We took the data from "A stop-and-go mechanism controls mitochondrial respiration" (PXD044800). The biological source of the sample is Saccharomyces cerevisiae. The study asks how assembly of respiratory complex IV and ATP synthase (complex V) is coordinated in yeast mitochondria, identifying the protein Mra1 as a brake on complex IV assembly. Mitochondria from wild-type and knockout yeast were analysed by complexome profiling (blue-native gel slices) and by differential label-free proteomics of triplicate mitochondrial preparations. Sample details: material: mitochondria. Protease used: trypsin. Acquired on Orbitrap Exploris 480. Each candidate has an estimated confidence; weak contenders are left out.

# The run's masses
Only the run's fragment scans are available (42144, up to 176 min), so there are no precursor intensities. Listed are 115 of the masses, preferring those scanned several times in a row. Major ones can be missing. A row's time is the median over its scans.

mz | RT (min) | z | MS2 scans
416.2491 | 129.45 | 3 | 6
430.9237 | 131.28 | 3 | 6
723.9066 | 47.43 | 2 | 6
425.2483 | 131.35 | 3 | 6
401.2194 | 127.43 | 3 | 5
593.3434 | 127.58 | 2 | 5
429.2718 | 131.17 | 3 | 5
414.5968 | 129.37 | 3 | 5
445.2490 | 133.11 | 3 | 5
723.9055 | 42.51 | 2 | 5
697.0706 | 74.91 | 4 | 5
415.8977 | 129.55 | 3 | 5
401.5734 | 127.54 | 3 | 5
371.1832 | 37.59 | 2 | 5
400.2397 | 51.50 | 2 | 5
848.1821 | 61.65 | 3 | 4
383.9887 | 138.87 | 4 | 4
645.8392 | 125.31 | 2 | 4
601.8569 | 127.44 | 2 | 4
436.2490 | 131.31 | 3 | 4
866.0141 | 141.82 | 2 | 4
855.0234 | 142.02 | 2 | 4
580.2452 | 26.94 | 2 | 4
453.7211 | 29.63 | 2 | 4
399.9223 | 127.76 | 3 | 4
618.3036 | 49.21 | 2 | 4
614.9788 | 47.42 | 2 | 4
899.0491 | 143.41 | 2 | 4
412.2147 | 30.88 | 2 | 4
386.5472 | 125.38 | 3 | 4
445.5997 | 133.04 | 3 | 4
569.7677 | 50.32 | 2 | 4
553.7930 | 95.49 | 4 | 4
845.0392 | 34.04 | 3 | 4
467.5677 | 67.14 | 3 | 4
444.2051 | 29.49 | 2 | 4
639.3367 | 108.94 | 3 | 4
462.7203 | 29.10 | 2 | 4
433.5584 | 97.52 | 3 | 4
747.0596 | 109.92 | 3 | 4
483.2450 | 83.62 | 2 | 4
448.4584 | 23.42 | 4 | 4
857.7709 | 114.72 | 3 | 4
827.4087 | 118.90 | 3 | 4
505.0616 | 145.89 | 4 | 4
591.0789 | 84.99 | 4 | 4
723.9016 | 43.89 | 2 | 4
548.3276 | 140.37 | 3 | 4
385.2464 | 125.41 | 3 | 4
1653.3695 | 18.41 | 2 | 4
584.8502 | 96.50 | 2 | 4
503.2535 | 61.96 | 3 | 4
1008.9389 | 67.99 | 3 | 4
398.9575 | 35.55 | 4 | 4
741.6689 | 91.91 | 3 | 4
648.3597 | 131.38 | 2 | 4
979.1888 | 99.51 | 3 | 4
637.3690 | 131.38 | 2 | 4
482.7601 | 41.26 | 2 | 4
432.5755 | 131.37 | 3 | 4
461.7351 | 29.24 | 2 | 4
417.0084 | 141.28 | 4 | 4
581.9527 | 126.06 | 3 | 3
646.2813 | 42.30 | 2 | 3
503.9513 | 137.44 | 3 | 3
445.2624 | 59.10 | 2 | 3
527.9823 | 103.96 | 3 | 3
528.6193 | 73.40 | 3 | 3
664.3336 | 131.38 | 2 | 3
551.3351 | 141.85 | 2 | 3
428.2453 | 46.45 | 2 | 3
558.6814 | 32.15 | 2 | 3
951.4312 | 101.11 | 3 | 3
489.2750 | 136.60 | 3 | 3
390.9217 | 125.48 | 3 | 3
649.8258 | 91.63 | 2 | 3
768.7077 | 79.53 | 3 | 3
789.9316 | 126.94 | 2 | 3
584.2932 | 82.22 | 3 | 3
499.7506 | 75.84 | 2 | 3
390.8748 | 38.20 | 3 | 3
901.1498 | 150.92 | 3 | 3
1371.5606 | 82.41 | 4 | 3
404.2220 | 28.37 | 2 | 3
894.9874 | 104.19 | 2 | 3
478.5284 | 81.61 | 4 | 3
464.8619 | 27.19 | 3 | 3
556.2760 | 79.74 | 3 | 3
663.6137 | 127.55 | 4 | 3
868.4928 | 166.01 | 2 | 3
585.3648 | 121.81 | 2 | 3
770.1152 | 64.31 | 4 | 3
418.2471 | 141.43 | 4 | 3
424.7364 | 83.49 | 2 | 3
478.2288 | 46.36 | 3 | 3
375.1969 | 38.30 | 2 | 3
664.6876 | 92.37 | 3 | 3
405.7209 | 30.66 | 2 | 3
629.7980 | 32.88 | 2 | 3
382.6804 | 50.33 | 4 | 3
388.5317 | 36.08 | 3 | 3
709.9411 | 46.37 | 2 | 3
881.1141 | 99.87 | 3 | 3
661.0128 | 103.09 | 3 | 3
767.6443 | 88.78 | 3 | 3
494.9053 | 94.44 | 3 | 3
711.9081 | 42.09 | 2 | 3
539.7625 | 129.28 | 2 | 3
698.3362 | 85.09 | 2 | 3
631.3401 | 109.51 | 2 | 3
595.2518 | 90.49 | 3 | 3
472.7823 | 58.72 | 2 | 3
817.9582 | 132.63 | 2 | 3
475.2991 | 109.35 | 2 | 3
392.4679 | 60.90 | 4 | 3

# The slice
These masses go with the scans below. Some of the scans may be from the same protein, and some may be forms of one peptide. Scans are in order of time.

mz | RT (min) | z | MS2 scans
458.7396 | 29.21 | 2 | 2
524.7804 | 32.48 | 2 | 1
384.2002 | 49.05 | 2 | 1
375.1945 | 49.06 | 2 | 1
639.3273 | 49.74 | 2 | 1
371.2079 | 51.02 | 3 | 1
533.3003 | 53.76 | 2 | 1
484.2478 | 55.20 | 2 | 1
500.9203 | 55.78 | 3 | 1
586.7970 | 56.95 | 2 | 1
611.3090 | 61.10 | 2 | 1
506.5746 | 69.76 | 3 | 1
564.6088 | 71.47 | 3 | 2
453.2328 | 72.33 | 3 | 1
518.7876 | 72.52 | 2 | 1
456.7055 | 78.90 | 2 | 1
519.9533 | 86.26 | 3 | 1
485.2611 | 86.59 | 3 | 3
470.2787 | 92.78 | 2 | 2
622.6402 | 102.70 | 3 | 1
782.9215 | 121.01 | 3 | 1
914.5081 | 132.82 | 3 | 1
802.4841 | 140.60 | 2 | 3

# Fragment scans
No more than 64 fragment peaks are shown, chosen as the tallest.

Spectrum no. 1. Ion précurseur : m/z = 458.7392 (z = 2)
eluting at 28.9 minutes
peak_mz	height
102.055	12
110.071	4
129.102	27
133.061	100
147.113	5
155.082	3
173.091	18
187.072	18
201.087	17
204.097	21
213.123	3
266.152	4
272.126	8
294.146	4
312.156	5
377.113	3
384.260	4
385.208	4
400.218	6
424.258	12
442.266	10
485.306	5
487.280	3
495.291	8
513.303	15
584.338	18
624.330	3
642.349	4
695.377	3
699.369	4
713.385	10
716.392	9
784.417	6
First choice: AEKLAAEAN (almost certain)
Source protein: ATP synthase subunit beta, mitochondrial (ATP2, P00830)
Explained peaks: y1 133.06, y2 204.10, y7 716.39, b2 201.09, b4 442.27, b5 513.30, b6 584.34, b7 713.39, b8 784.42, y2-NH3 187.07, y7-NH3 699.37, b3-NH3 312.16, b4-H2O 424.26, b4-NH3²⁺ 213.12, b5-H2O 495.29, b7-H2O 695.38, a2 173.09, a5 485.31, AAE internal 272.13, KLAA internal 384.26, LAAE internal 385.21, immonium E 102.06

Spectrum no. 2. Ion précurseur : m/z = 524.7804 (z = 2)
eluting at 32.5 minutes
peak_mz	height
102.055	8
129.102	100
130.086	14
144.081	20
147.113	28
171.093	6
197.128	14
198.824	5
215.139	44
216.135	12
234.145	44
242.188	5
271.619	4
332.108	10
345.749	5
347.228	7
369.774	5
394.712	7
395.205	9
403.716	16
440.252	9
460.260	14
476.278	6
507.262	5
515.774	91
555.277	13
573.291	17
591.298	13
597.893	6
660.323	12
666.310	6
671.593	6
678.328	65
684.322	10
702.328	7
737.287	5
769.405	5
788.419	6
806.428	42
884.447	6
First choice: ELKSDEISK (almost certain)
Source protein: 2-isopropylmalate synthase (LEU4, P06208)
Explained peaks: y1 147.11, y2 234.15, y3 347.23, y4 476.28, y5 591.30, y6 678.33, y7 806.43, y7²⁺ 403.72, y8²⁺ 460.26, b5 573.29, b6 702.33, y1-H2O 129.10, y1-NH3 130.09, y2-H2O 216.14, y6-H2O 660.32, y7-H2O 788.42, y7-H2O²⁺ 394.71, y7-NH3²⁺ 395.21, b4-H2O 440.25, b5-H2O 555.28, b6-H2O 684.32, b8-H2O 884.45, a1 102.06, a2 215.14, p-H2O²⁺ 515.77, LK internal 242.19, SDE internal 332.11

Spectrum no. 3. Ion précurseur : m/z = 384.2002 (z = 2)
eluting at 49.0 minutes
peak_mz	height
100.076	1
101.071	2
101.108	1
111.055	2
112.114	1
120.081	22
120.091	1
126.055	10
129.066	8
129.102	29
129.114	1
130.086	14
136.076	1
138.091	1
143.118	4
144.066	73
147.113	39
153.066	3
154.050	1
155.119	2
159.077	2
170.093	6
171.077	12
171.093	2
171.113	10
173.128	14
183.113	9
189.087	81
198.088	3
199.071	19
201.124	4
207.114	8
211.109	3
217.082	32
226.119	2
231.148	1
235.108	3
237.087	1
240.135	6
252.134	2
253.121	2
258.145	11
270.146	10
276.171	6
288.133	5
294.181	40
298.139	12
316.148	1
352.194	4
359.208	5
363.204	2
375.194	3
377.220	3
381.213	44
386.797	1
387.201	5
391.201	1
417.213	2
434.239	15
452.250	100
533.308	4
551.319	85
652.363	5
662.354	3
First choice: DTVASFK (almost certain)
Source protein: ATP synthase subunit beta, mitochondrial (ATP2, P00830)
Explained peaks: y1 147.11, y2 294.18, y3 381.21, y4 452.25, y5 551.32, y6 652.36, b2 217.08, b3 316.15, y1-H2O 129.10, y1-NH3 130.09, y2-H2O 276.17, y3-H2O 363.20, y4-H2O 434.24, y5-H2O 533.31, b2-H2O 199.07, b3-H2O 298.14, a2 189.09, p-H2O²⁺ 375.19, VA-CO internal 143.12, AS internal 159.08, VA internal 171.11, TV-CO internal 173.13, TV-H2O internal 183.11, TV internal 201.12, SF-CO internal 207.11, SF internal 235.11, VAS-H2O internal 240.14, VAS internal 258.15, immonium K 101.11, immonium F 120.08

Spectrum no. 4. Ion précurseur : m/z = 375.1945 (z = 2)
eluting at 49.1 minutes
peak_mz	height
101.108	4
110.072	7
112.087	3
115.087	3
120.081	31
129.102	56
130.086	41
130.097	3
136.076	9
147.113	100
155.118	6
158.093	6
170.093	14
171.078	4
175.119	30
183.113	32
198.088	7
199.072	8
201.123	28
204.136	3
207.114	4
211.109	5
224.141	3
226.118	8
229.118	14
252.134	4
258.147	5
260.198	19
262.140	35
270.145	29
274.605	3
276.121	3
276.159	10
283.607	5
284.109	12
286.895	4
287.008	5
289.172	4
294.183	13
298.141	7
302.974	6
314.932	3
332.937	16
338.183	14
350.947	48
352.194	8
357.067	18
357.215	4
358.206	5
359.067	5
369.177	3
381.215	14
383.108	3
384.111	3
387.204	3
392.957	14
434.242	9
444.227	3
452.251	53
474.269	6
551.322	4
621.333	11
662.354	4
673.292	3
Relative to scan 3, the neutral mass is about 18.01 Da lighter. Recurring here: scan 3's y1, y2, y3, y4 and y5. Shifted by that mass: that scan's b2 to 199.07, b3 to 298.14.
First choice: D[Dehydrated]TVASFK (about even); or DT[Dehydrated]VASFK (about even)
Localization is not certain.
Source protein: ATP synthase subunit beta, mitochondrial (ATP2, P00830)
Explained peaks for the first candidate: y1 147.11, y2 294.18, y3 381.22, y4 452.25, y5 551.32, b2 199.07, b3 298.14, b4 369.18, y1-H2O 129.10, y1-NH3 130.09, y4-H2O 434.24, a2 171.08, a3 270.15, VAS internal 258.15, immonium K 101.11, immonium F 120.08

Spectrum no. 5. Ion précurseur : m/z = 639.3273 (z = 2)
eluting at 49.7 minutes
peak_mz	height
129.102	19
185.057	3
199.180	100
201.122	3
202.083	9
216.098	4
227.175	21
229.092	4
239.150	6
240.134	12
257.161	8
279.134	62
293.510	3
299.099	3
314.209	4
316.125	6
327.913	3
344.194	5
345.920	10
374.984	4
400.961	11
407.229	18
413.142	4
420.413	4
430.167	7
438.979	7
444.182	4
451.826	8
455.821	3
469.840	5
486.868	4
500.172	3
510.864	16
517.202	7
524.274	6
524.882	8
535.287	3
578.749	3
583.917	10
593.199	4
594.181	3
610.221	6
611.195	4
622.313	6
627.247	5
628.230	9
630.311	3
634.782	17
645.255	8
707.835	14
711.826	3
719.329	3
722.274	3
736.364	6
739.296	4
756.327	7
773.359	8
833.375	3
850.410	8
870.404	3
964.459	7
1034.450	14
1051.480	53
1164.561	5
First choice: LISNNNSQKPY (almost certain)
Source protein: Mitochondrial metal transporter 1 (MMT1, Q03218)
Explained peaks: y2 279.13, y3 407.23, y4 535.29, y5 622.31, y6 736.36, y7 850.41, y8 964.46, y9 1051.48, y10 1164.56, b2 227.18, b3 314.21, y6-NH3 719.33, y7-NH3 833.38, y9-NH3 1034.45, b5-H2O 524.27, a2 199.18, IS internal 201.12, SN internal 202.08, SQ internal 216.10, NN internal 229.09, QK internal 257.16, SNN internal 316.13, SQK internal 344.19, SNNN internal 430.17, NNSQ internal 444.18

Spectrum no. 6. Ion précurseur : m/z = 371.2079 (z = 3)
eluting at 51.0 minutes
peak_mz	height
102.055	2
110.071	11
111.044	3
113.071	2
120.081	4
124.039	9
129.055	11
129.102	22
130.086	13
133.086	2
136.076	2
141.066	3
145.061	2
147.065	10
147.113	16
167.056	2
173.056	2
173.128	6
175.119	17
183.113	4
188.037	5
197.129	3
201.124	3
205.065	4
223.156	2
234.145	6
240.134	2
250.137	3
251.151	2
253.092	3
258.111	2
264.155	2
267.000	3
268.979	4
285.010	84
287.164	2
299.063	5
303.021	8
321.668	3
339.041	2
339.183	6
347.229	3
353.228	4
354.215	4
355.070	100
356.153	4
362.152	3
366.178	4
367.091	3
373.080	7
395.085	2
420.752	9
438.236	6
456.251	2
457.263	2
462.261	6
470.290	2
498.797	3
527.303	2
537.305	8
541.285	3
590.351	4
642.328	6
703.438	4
First choice: DGVHIKDLSK (almost certain)
Source protein: Mitochondrial import inner membrane translocase subunit TIM50 (TIM50, Q02776)
Explained peaks: y1 147.11, y2 234.15, y3 347.23, y4 462.26, y5 590.35, y6 703.44, y7²⁺ 420.75, y8²⁺ 470.29, y9²⁺ 498.80, b2 173.06, y1-H2O 129.10, y1-NH3 130.09, y5-NH3²⁺ 287.16, a2 145.06, immonium H 110.07

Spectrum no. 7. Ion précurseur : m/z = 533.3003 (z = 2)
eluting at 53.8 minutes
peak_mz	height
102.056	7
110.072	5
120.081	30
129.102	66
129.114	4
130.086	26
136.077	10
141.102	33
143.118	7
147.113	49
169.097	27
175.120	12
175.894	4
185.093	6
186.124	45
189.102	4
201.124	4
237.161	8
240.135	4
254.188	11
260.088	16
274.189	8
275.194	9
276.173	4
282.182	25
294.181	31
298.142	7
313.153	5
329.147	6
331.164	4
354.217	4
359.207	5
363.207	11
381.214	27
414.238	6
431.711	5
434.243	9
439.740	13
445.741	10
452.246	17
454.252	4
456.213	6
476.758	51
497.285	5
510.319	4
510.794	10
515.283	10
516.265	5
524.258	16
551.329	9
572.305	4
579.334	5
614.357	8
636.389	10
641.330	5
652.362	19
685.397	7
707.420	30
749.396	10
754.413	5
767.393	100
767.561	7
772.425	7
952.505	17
Against scan 3, this peptide measures about 298.20 Da heavier. Shared peaks include that scan's y1, y2, y3, y4, y5 and y6. Shifted by that mass: scan 3's b2 to 515.28 (b4 here), b3 to 614.36 (b5 here).
First choice: LK[Carbamidomethyl]DTVASFK (highly likely)
Source protein: ATP synthase subunit beta, mitochondrial (ATP2, P00830)
Explained peaks: y1 147.11, y2 294.18, y3 381.21, y4 452.25, y5 551.33, y6 652.36, y7 767.39, y8 952.51, y8²⁺ 476.76, b3 414.24, b4 515.28, b5 614.36, b6 685.40, b7 772.43, y1-H2O 129.10, y1-NH3 130.09, y2-H2O 276.17, y3-H2O 363.21, y4-H2O 434.24, y7-H2O 749.40, b2-NH3 282.18, b7-H2O 754.41, TV internal 201.12, immonium F 120.08

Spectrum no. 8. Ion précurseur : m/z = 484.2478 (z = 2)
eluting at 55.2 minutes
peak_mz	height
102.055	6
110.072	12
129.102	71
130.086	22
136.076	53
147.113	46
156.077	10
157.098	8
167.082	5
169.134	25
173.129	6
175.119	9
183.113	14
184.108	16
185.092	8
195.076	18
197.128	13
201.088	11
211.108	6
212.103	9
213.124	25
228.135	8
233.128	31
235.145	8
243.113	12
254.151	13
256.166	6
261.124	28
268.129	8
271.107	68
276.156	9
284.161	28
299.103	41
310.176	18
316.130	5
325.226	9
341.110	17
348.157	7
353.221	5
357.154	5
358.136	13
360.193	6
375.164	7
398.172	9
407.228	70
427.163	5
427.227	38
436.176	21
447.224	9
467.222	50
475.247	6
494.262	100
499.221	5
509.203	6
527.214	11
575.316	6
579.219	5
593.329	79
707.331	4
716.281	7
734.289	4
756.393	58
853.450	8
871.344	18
First choice: NPYVSPYK (almost certain)
Source protein: Probable electron transfer flavoprotein-ubiquinone oxidoreductase, mitochondrial (CIR2, Q08822)
Explained peaks: y1 147.11, y2 310.18, y3 407.23, y4 494.26, y5 593.33, y6 756.39, y7 853.45, y7²⁺ 427.23, b2 212.10, b3 375.16, y1-H2O 129.10, y1-NH3 130.09, y5-H2O 575.32, b2-NH3 195.08, b3-H2O 357.15, b3-NH3 358.14, a2 184.11, p-H2O²⁺ 475.25, SP-CO internal 157.10, SP-H2O internal 167.08, SP internal 185.09, PY-CO internal 233.13, PY internal 261.12, VSP internal 284.16, SPY internal 348.16, PYV internal 360.19, PYVS internal 447.22, immonium Y 136.08

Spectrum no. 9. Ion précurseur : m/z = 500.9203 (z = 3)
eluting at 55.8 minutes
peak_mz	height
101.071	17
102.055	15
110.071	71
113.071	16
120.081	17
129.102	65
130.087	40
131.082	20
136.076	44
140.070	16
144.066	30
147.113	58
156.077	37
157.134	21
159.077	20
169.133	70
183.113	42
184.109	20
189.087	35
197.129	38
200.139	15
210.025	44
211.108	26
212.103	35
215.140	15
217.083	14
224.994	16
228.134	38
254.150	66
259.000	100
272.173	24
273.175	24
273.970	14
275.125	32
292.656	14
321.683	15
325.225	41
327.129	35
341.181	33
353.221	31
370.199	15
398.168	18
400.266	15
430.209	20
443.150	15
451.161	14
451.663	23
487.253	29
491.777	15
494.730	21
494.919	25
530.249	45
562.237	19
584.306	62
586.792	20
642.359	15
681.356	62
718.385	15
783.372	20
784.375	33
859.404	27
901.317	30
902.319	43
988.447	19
First choice: QTVLAEGC[Carbamidomethyl]HGSLTK (highly likely)
Source protein: Probable electron transfer flavoprotein-ubiquinone oxidoreductase, mitochondrial (CIR2, Q08822)
Explained peaks: y1 147.11, y6 642.36, y6²⁺ 321.68, y8²⁺ 430.21, y9 988.45, y9²⁺ 494.73, y10²⁺ 530.25, y11²⁺ 586.79, b8 859.40, y1-H2O 129.10, y1-NH3 130.09, y7-H2O 784.38, b2-H2O 212.10, b7-H2O 681.36, a1 101.07, p-H2O³⁺ 494.92, immonium E 102.06, immonium H 110.07

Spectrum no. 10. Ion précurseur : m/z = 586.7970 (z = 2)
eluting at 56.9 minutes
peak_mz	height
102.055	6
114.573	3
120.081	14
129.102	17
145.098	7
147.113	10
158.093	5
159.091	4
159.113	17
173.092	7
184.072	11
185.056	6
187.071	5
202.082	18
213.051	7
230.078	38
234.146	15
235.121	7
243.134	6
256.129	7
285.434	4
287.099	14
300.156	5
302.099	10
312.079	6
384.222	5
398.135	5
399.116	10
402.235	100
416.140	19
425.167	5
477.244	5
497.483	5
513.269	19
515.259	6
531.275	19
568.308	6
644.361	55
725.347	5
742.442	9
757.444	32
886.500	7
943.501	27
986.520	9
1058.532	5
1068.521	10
First choice: NDGEILEPASK (highly likely)
Source protein: Probable electron transfer flavoprotein-ubiquinone oxidoreductase, mitochondrial (CIR2, Q08822)
Explained peaks: y1 147.11, y2 234.15, y4 402.24, y5 531.28, y6 644.36, y7 757.44, y8 886.50, y9 943.50, y10 1058.53, b2 230.08, b3 287.10, b4 416.14, y1-H2O 129.10, y4-H2O 384.22, y5-H2O 513.27, b2-NH3 213.05, b4-H2O 398.14, b4-NH3 399.12, a2 202.08, GE internal 187.07, EI internal 243.13, PAS internal 256.13, GEI internal 300.16, DGE internal 302.10, immonium E 102.06

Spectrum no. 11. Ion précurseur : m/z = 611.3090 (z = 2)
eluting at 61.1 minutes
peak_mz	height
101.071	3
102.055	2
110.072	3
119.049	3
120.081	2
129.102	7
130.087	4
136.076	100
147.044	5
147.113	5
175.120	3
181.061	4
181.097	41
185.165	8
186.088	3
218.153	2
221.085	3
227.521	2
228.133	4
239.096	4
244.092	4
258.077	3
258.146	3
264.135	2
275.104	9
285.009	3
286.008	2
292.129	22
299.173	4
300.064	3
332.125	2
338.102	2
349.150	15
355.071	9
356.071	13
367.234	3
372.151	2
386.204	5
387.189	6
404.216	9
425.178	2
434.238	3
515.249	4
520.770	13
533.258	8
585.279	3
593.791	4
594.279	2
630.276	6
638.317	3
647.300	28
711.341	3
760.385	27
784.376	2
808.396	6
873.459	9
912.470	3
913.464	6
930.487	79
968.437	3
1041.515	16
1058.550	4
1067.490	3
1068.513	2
First choice: YQGLINEQEK (almost certain)
Source protein: Endoplasmic reticulum transmembrane protein 1 (YET1, P35723)
Explained peaks: y1 147.11, y3 404.22, y4 533.26, y5 647.30, y6 760.39, y8 930.49, y9 1058.55, b2 292.13, b3 349.15, y1-H2O 129.10, y1-NH3 130.09, y2-H2O 258.15, y3-H2O 386.20, y3-NH3 387.19, y4-H2O 515.25, y5-NH3 630.28, y8-NH3 913.46, y9-NH3 1041.52, y9-H2O²⁺ 520.77, b2-NH3 275.10, b3-NH3 332.13, a2 264.14, QG internal 186.09, IN internal 228.13, NE internal 244.09, QGL internal 299.17, NEQ internal 372.15, immonium Q 101.07, immonium E 102.06, immonium Y 136.08

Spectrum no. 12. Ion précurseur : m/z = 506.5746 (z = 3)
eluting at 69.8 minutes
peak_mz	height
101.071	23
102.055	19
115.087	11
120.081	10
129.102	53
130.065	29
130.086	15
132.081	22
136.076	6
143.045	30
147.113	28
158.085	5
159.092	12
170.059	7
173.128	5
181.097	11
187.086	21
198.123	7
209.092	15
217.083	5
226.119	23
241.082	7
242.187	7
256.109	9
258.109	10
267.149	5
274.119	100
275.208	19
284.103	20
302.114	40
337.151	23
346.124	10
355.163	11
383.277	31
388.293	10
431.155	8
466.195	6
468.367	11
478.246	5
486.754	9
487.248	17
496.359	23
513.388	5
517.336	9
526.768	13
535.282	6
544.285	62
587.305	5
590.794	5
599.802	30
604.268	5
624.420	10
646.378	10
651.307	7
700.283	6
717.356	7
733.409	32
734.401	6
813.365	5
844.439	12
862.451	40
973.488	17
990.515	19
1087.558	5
First choice: DWEPQESEELKK (almost certain)
Source protein: Mitochondrial import inner membrane translocase subunit TIM50 (TIM50, Q02776)
Explained peaks: y1 147.11, y2 275.21, y3 388.29, y4 517.34, y5 646.38, y6 733.41, y7 862.45, y8 990.52, y9 1087.56, y9²⁺ 544.29, b2 302.11, b3 431.16, y1-H2O 129.10, y1-NH3 130.09, y7-H2O 844.44, y8-NH3 973.49, y8-H2O²⁺ 486.75, y8-NH3²⁺ 487.25, y9-H2O²⁺ 535.28, y10-H2O²⁺ 599.80, b2-H2O 284.10, a2 274.12, PQ-CO internal 198.12, ES internal 217.08, PQ internal 226.12, LK internal 242.19, QE internal 258.11, EPQ-H2O internal 337.15, ESE internal 346.12, EPQ internal 355.16, PQESEE internal 700.28, immonium Q 101.07, immonium E 102.06, immonium W 159.09

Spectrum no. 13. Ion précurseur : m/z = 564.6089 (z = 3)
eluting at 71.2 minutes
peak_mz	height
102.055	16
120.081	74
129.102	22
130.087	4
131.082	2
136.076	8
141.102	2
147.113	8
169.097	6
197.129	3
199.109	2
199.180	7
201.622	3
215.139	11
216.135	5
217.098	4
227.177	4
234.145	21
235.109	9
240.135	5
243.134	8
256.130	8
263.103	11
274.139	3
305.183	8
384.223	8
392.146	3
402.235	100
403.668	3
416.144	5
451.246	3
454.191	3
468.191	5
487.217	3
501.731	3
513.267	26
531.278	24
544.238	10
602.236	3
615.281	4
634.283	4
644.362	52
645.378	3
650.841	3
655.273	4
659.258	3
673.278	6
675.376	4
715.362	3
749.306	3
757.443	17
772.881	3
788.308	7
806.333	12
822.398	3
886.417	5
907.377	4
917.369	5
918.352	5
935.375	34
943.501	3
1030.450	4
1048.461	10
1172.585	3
Against scan 10, the neutral mass is about 519.23 Da heavier. Recurring here: that scan's y1, y2, y4, y5, y6 and y7. Shifted by that mass: scan 10's b2 to 749.31 (b6 here), b3 to 806.33 (b7 here), b4 to 935.38 (b8 here).
First choice: FDEKNDGEILEPASK (almost certain)
Source protein: Probable electron transfer flavoprotein-ubiquinone oxidoreductase, mitochondrial (CIR2, Q08822)
Explained peaks: y1 147.11, y2 234.15, y3 305.18, y4 402.24, y4²⁺ 201.62, y5 531.28, y6 644.36, y7 757.44, y11 1172.59, y12²⁺ 650.84, y13²⁺ 715.36, y14²⁺ 772.88, b2 263.10, b3 392.15, b5 634.28, b6 749.31, b7 806.33, b7²⁺ 403.67, b8 935.38, b8²⁺ 468.19, b9 1048.46, y1-H2O 129.10, y1-NH3 130.09, y2-H2O 216.14, y4-H2O 384.22, y5-H2O 513.27, b8-H2O 917.37, b8-NH3 918.35, b9-H2O 1030.45, a2 235.11, a8 907.38, PA-CO internal 141.10, PA internal 169.10, IL-CO internal 199.18, EI-CO internal 215.14, IL internal 227.18, EI internal 243.13, PAS internal 256.13, NDGE internal 416.14, DEKN internal 487.22, immonium E 102.06, immonium F 120.08

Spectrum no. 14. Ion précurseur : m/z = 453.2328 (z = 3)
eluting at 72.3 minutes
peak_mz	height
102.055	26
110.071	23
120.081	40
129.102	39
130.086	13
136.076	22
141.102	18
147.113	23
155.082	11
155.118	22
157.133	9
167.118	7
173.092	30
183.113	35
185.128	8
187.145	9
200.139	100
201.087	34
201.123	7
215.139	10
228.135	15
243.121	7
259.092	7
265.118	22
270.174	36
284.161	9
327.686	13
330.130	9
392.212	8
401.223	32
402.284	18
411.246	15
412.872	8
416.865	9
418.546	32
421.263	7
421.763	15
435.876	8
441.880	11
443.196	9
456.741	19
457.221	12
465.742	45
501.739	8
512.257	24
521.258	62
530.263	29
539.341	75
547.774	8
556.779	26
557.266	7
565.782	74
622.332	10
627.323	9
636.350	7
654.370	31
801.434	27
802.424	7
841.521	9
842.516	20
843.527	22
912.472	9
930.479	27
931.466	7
First choice: NLAEEFDHRVK (almost certain)
Source protein: Mitochondrial import inner membrane translocase subunit TIM50 (TIM50, Q02776)
Explained peaks: y1 147.11, y3 402.28, y4 539.34, y4²⁺ 270.17, y5 654.37, y5²⁺ 327.69, y6 801.43, y6²⁺ 401.22, y7 930.48, y7²⁺ 465.74, y8²⁺ 530.26, y9²⁺ 565.78, y10²⁺ 622.33, b2 228.14, b5 557.27, y1-H2O 129.10, y1-NH3 130.09, y5-H2O 636.35, y6-H2O²⁺ 392.21, y7-H2O 912.47, y7-H2O²⁺ 456.74, y7-NH3²⁺ 457.22, y8-H2O²⁺ 521.26, y9-H2O²⁺ 556.78, a2 200.14, LA-CO internal 157.13, AE-CO internal 173.09, LA internal 185.13, AE internal 201.09, EE internal 259.09, AEE internal 330.13, immonium E 102.06, immonium H 110.07, immonium F 120.08

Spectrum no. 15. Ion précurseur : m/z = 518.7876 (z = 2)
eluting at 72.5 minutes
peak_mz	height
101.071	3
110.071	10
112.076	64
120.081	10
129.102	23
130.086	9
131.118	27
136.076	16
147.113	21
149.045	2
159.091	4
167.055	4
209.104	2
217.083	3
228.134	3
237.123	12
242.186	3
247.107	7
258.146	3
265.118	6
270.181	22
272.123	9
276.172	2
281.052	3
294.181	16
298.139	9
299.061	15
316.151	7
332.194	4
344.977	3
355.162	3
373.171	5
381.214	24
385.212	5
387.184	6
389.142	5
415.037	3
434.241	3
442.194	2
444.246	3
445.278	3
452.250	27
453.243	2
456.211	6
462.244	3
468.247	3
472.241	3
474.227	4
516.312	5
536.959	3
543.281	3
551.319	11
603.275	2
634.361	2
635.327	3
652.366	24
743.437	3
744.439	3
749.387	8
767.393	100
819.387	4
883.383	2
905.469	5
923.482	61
Compared with scan 7, the neutral mass is about 29.03 Da lighter. The peaks in common include that scan's y1, y2, y3, y4, y5, y6 and y7. Moved by the same mass, divided by the ion's charge: that scan's b3 to 385.21, y8 to 923.48, y8²⁺ to 462.24.
First choice: LK[Formyl]DTVASFK (highly likely)
Source protein: ATP synthase subunit beta, mitochondrial (ATP2, P00830)
Explained peaks: y1 147.11, y2 294.18, y3 381.21, y4 452.25, y5 551.32, y6 652.37, y7 767.39, y8 923.48, y8²⁺ 462.24, b2 270.18, b3 385.21, y1-H2O 129.10, y1-NH3 130.09, y2-H2O 276.17, y4-H2O 434.24, y6-H2O 634.36, y7-H2O 749.39, y8-H2O 905.47, y8-H2O²⁺ 453.24, b4-H2O 468.25, a2 242.19, DT internal 217.08, VAS internal 258.15, K[Formyl]D internal 272.12, DTV-H2O internal 298.14, DTV internal 316.15, K[Formyl]DT-H2O internal 355.16, K[Formyl]DT internal 373.17, DTVA internal 387.18, K[Formyl]DTV internal 472.24, immonium F 120.08

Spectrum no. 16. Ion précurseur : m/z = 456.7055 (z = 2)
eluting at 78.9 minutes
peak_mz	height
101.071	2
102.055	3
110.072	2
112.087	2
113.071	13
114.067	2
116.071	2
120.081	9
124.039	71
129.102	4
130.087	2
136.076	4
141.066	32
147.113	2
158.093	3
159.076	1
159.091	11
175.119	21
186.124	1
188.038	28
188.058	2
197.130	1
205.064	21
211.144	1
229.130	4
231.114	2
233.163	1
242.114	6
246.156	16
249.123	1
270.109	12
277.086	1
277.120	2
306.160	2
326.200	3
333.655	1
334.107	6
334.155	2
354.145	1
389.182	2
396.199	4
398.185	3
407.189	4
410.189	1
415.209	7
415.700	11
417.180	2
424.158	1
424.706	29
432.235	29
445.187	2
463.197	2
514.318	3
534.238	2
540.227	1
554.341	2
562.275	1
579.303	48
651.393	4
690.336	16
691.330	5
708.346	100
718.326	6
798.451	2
First choice: GM[Oxidation]EFWAR (almost certain)
Source protein: Probable electron transfer flavoprotein-ubiquinone oxidoreductase, mitochondrial (CIR2, Q08822)
Explained peaks: y1 175.12, y2 246.16, y3 432.24, y4 579.30, y5 708.35, b2 205.06, b3 334.11, y1-NH3 158.09, y2-NH3 229.13, y3-NH3 415.21, y4-NH3 562.28, y5-H2O 690.34, b2-CH4SO 141.07, b3-CH4SO 270.11, b4-CH4SO 417.18, p-CH4SO²⁺ 424.71, EF-CO internal 249.12, M[Oxidation]E internal 277.09, EF internal 277.12, FW-CO internal 306.16, FW internal 334.16, EFW-H2O internal 445.19, EFW internal 463.20, EFWA internal 534.24, immonium E 102.06, immonium R-NH3 112.09, immonium F 120.08, immonium W 159.09

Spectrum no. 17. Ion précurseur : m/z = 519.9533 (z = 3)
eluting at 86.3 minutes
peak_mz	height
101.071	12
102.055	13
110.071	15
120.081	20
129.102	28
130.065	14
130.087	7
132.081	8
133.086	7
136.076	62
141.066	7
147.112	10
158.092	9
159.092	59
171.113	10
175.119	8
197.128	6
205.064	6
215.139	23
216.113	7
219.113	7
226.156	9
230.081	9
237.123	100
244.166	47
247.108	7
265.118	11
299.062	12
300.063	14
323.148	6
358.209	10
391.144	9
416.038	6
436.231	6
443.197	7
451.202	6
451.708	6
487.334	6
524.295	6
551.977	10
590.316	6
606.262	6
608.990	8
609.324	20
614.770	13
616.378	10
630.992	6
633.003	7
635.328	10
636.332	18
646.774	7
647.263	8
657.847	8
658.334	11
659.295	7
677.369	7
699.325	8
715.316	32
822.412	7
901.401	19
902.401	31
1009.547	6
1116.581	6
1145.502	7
First choice: LGQHIGAM[Oxidation]TYLLPK (highly likely)
Source protein: ABC1 family protein MCP2 (MCP2, Q06567)
Explained peaks: y1 147.11, y2 244.17, y9 1009.55, b2 171.11, b4 436.23, b7 677.37, b12²⁺ 657.85, y1-H2O 129.10, y1-NH3 130.09, y2-H2O 226.16, GQH internal 323.15, immonium Q 101.07, immonium H 110.07, immonium Y 136.08

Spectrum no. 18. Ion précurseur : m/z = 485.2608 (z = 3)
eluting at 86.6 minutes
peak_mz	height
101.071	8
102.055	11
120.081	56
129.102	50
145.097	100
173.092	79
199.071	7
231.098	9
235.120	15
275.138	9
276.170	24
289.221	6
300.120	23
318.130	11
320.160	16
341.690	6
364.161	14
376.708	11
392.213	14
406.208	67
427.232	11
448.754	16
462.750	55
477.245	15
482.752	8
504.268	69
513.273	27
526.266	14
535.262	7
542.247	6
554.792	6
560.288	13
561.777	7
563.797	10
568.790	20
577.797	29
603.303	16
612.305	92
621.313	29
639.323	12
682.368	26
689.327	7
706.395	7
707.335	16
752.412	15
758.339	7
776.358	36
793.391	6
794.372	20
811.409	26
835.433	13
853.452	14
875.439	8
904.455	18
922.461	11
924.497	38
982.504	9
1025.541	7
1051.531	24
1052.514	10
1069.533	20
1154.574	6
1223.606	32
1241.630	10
First choice: no peptide assigned

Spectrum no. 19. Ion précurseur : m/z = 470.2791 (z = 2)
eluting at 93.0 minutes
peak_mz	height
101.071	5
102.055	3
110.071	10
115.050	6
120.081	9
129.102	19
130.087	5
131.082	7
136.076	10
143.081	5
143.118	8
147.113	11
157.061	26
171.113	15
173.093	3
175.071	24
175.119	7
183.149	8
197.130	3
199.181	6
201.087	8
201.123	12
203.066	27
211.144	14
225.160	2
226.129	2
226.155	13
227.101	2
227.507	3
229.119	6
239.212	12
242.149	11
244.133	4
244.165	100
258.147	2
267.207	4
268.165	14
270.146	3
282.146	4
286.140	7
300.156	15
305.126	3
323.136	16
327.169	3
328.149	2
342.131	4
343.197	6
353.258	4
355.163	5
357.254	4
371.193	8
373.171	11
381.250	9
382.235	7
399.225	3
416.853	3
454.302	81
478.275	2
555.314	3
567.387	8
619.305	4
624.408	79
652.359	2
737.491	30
First choice: SDIGIPLPK (almost certain)
Source protein: Probable electron transfer flavoprotein-ubiquinone oxidoreductase, mitochondrial (CIR2, Q08822)
Explained peaks: y1 147.11, y2 244.17, y4 454.30, y5 567.39, y6 624.41, y7 737.49, b2 203.07, b4 373.17, y1-H2O 129.10, y1-NH3 130.09, y2-H2O 226.16, b4-H2O 355.16, a2 175.07, IG-CO internal 143.12, IG internal 171.11, IP-CO internal 183.15, DI-CO internal 201.12, IP internal 211.14, DI internal 229.12, GIP internal 268.17, DIG internal 286.14, IGIP internal 381.25, DIGI internal 399.23

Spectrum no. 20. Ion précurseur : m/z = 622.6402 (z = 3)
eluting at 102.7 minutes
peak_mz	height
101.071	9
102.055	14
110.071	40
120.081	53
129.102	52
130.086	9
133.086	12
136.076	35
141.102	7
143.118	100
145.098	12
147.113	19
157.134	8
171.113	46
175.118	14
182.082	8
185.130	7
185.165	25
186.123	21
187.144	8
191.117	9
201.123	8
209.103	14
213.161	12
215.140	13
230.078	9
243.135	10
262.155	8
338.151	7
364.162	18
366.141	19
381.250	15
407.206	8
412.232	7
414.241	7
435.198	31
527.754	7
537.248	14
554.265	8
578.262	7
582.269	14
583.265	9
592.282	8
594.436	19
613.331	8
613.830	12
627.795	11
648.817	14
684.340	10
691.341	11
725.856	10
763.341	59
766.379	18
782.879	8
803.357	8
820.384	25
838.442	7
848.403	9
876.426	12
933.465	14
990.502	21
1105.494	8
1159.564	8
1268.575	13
First choice: AVLEGKYDNIPEHAFY (highly likely)
Source protein: ATP synthase subunit beta, mitochondrial (ATP2, P00830)
Explained peaks: y1 182.08, y4 537.25, y6 763.34, y7 876.43, y9 1105.49, y10 1268.58, y14²⁺ 848.40, b2 171.11, b9 990.50, a2 143.12, PEH internal 364.16, PEHA internal 435.20, PEHAF internal 582.27, immonium E 102.06, immonium H 110.07, immonium F 120.08, immonium Y 136.08

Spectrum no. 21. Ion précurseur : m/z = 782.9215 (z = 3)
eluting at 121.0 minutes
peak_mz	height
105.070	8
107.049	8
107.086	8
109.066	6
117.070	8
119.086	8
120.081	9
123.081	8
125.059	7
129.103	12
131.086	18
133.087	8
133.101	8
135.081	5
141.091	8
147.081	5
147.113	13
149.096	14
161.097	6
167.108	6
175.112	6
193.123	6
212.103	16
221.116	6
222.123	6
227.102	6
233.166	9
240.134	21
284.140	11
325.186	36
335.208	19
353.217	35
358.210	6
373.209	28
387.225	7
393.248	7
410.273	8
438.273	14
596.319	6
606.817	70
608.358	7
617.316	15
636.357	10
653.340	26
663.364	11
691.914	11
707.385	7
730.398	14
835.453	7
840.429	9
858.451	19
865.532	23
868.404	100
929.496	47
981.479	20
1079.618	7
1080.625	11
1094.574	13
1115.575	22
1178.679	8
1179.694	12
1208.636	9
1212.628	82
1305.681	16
First choice: no peptide assigned

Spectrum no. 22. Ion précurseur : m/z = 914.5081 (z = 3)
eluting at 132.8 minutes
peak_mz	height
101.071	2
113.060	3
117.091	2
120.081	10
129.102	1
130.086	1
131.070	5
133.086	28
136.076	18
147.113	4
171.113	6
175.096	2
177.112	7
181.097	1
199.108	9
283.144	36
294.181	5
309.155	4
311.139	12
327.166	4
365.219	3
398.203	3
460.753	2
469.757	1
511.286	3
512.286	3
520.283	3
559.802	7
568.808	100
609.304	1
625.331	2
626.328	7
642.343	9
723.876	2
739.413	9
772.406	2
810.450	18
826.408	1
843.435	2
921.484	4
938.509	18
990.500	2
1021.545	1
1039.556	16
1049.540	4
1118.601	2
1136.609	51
First choice: unassigned

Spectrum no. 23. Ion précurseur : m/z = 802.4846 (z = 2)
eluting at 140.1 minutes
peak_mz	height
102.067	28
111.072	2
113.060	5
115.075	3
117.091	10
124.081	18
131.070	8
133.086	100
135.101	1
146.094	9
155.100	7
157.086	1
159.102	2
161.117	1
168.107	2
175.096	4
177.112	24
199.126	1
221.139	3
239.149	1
First choice: no reliable match

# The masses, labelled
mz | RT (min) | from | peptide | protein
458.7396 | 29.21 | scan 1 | AEKLAAEAN | ATP2
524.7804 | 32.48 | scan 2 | ELKSDEISK | LEU4
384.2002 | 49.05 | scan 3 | DTVASFK | ATP2
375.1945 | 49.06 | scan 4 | D[Dehydrated]TVASFK (site uncertain) | ATP2
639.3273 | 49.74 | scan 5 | LISNNNSQKPY | MMT1
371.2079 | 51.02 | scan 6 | DGVHIKDLSK | TIM50
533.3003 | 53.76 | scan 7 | LK[Carbamidomethyl]DTVASFK | ATP2
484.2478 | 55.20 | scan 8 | NPYVSPYK | CIR2
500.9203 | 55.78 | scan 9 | QTVLAEGC[Carbamidomethyl]HGSLTK | CIR2
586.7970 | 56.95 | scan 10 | NDGEILEPASK | CIR2
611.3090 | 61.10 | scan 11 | YQGLINEQEK | YET1
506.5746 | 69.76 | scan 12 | DWEPQESEELKK | TIM50
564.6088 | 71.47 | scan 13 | FDEKNDGEILEPASK | CIR2
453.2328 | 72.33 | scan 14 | NLAEEFDHRVK | TIM50
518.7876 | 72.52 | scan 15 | LK[Formyl]DTVASFK | ATP2
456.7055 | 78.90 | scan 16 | GM[Oxidation]EFWAR | CIR2
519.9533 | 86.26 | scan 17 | LGQHIGAM[Oxidation]TYLLPK | MCP2
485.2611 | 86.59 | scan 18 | unknown | -
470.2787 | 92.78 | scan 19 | SDIGIPLPK | CIR2
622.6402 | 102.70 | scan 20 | AVLEGKYDNIPEHAFY | ATP2
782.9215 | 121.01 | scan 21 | unknown | -
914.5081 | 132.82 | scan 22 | unknown | -
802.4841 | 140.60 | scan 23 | unknown | -

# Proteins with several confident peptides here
- Scans 1, 3, 4, 7, 15 and 20: 4 peptides of ATP synthase subunit beta, mitochondrial (ATP2, P00830). These scans cover residues 467-491 and 503-511 of its 511 residues.
- Scans 6, 12 and 14: 3 peptides of Mitochondrial import inner membrane translocase subunit TIM50 (TIM50, Q02776). These scans cover residues 134-145, 272-281 and 350-360 of its 476 residues.
- Scans 8, 9, 10, 13, 16 and 19: 6 peptides of Probable electron transfer flavoprotein-ubiquinone oxidoreductase, mitochondrial (CIR2, Q08822). These scans cover residues 128-136, 233-253, 328-335 and 498-512 of its 631 residues.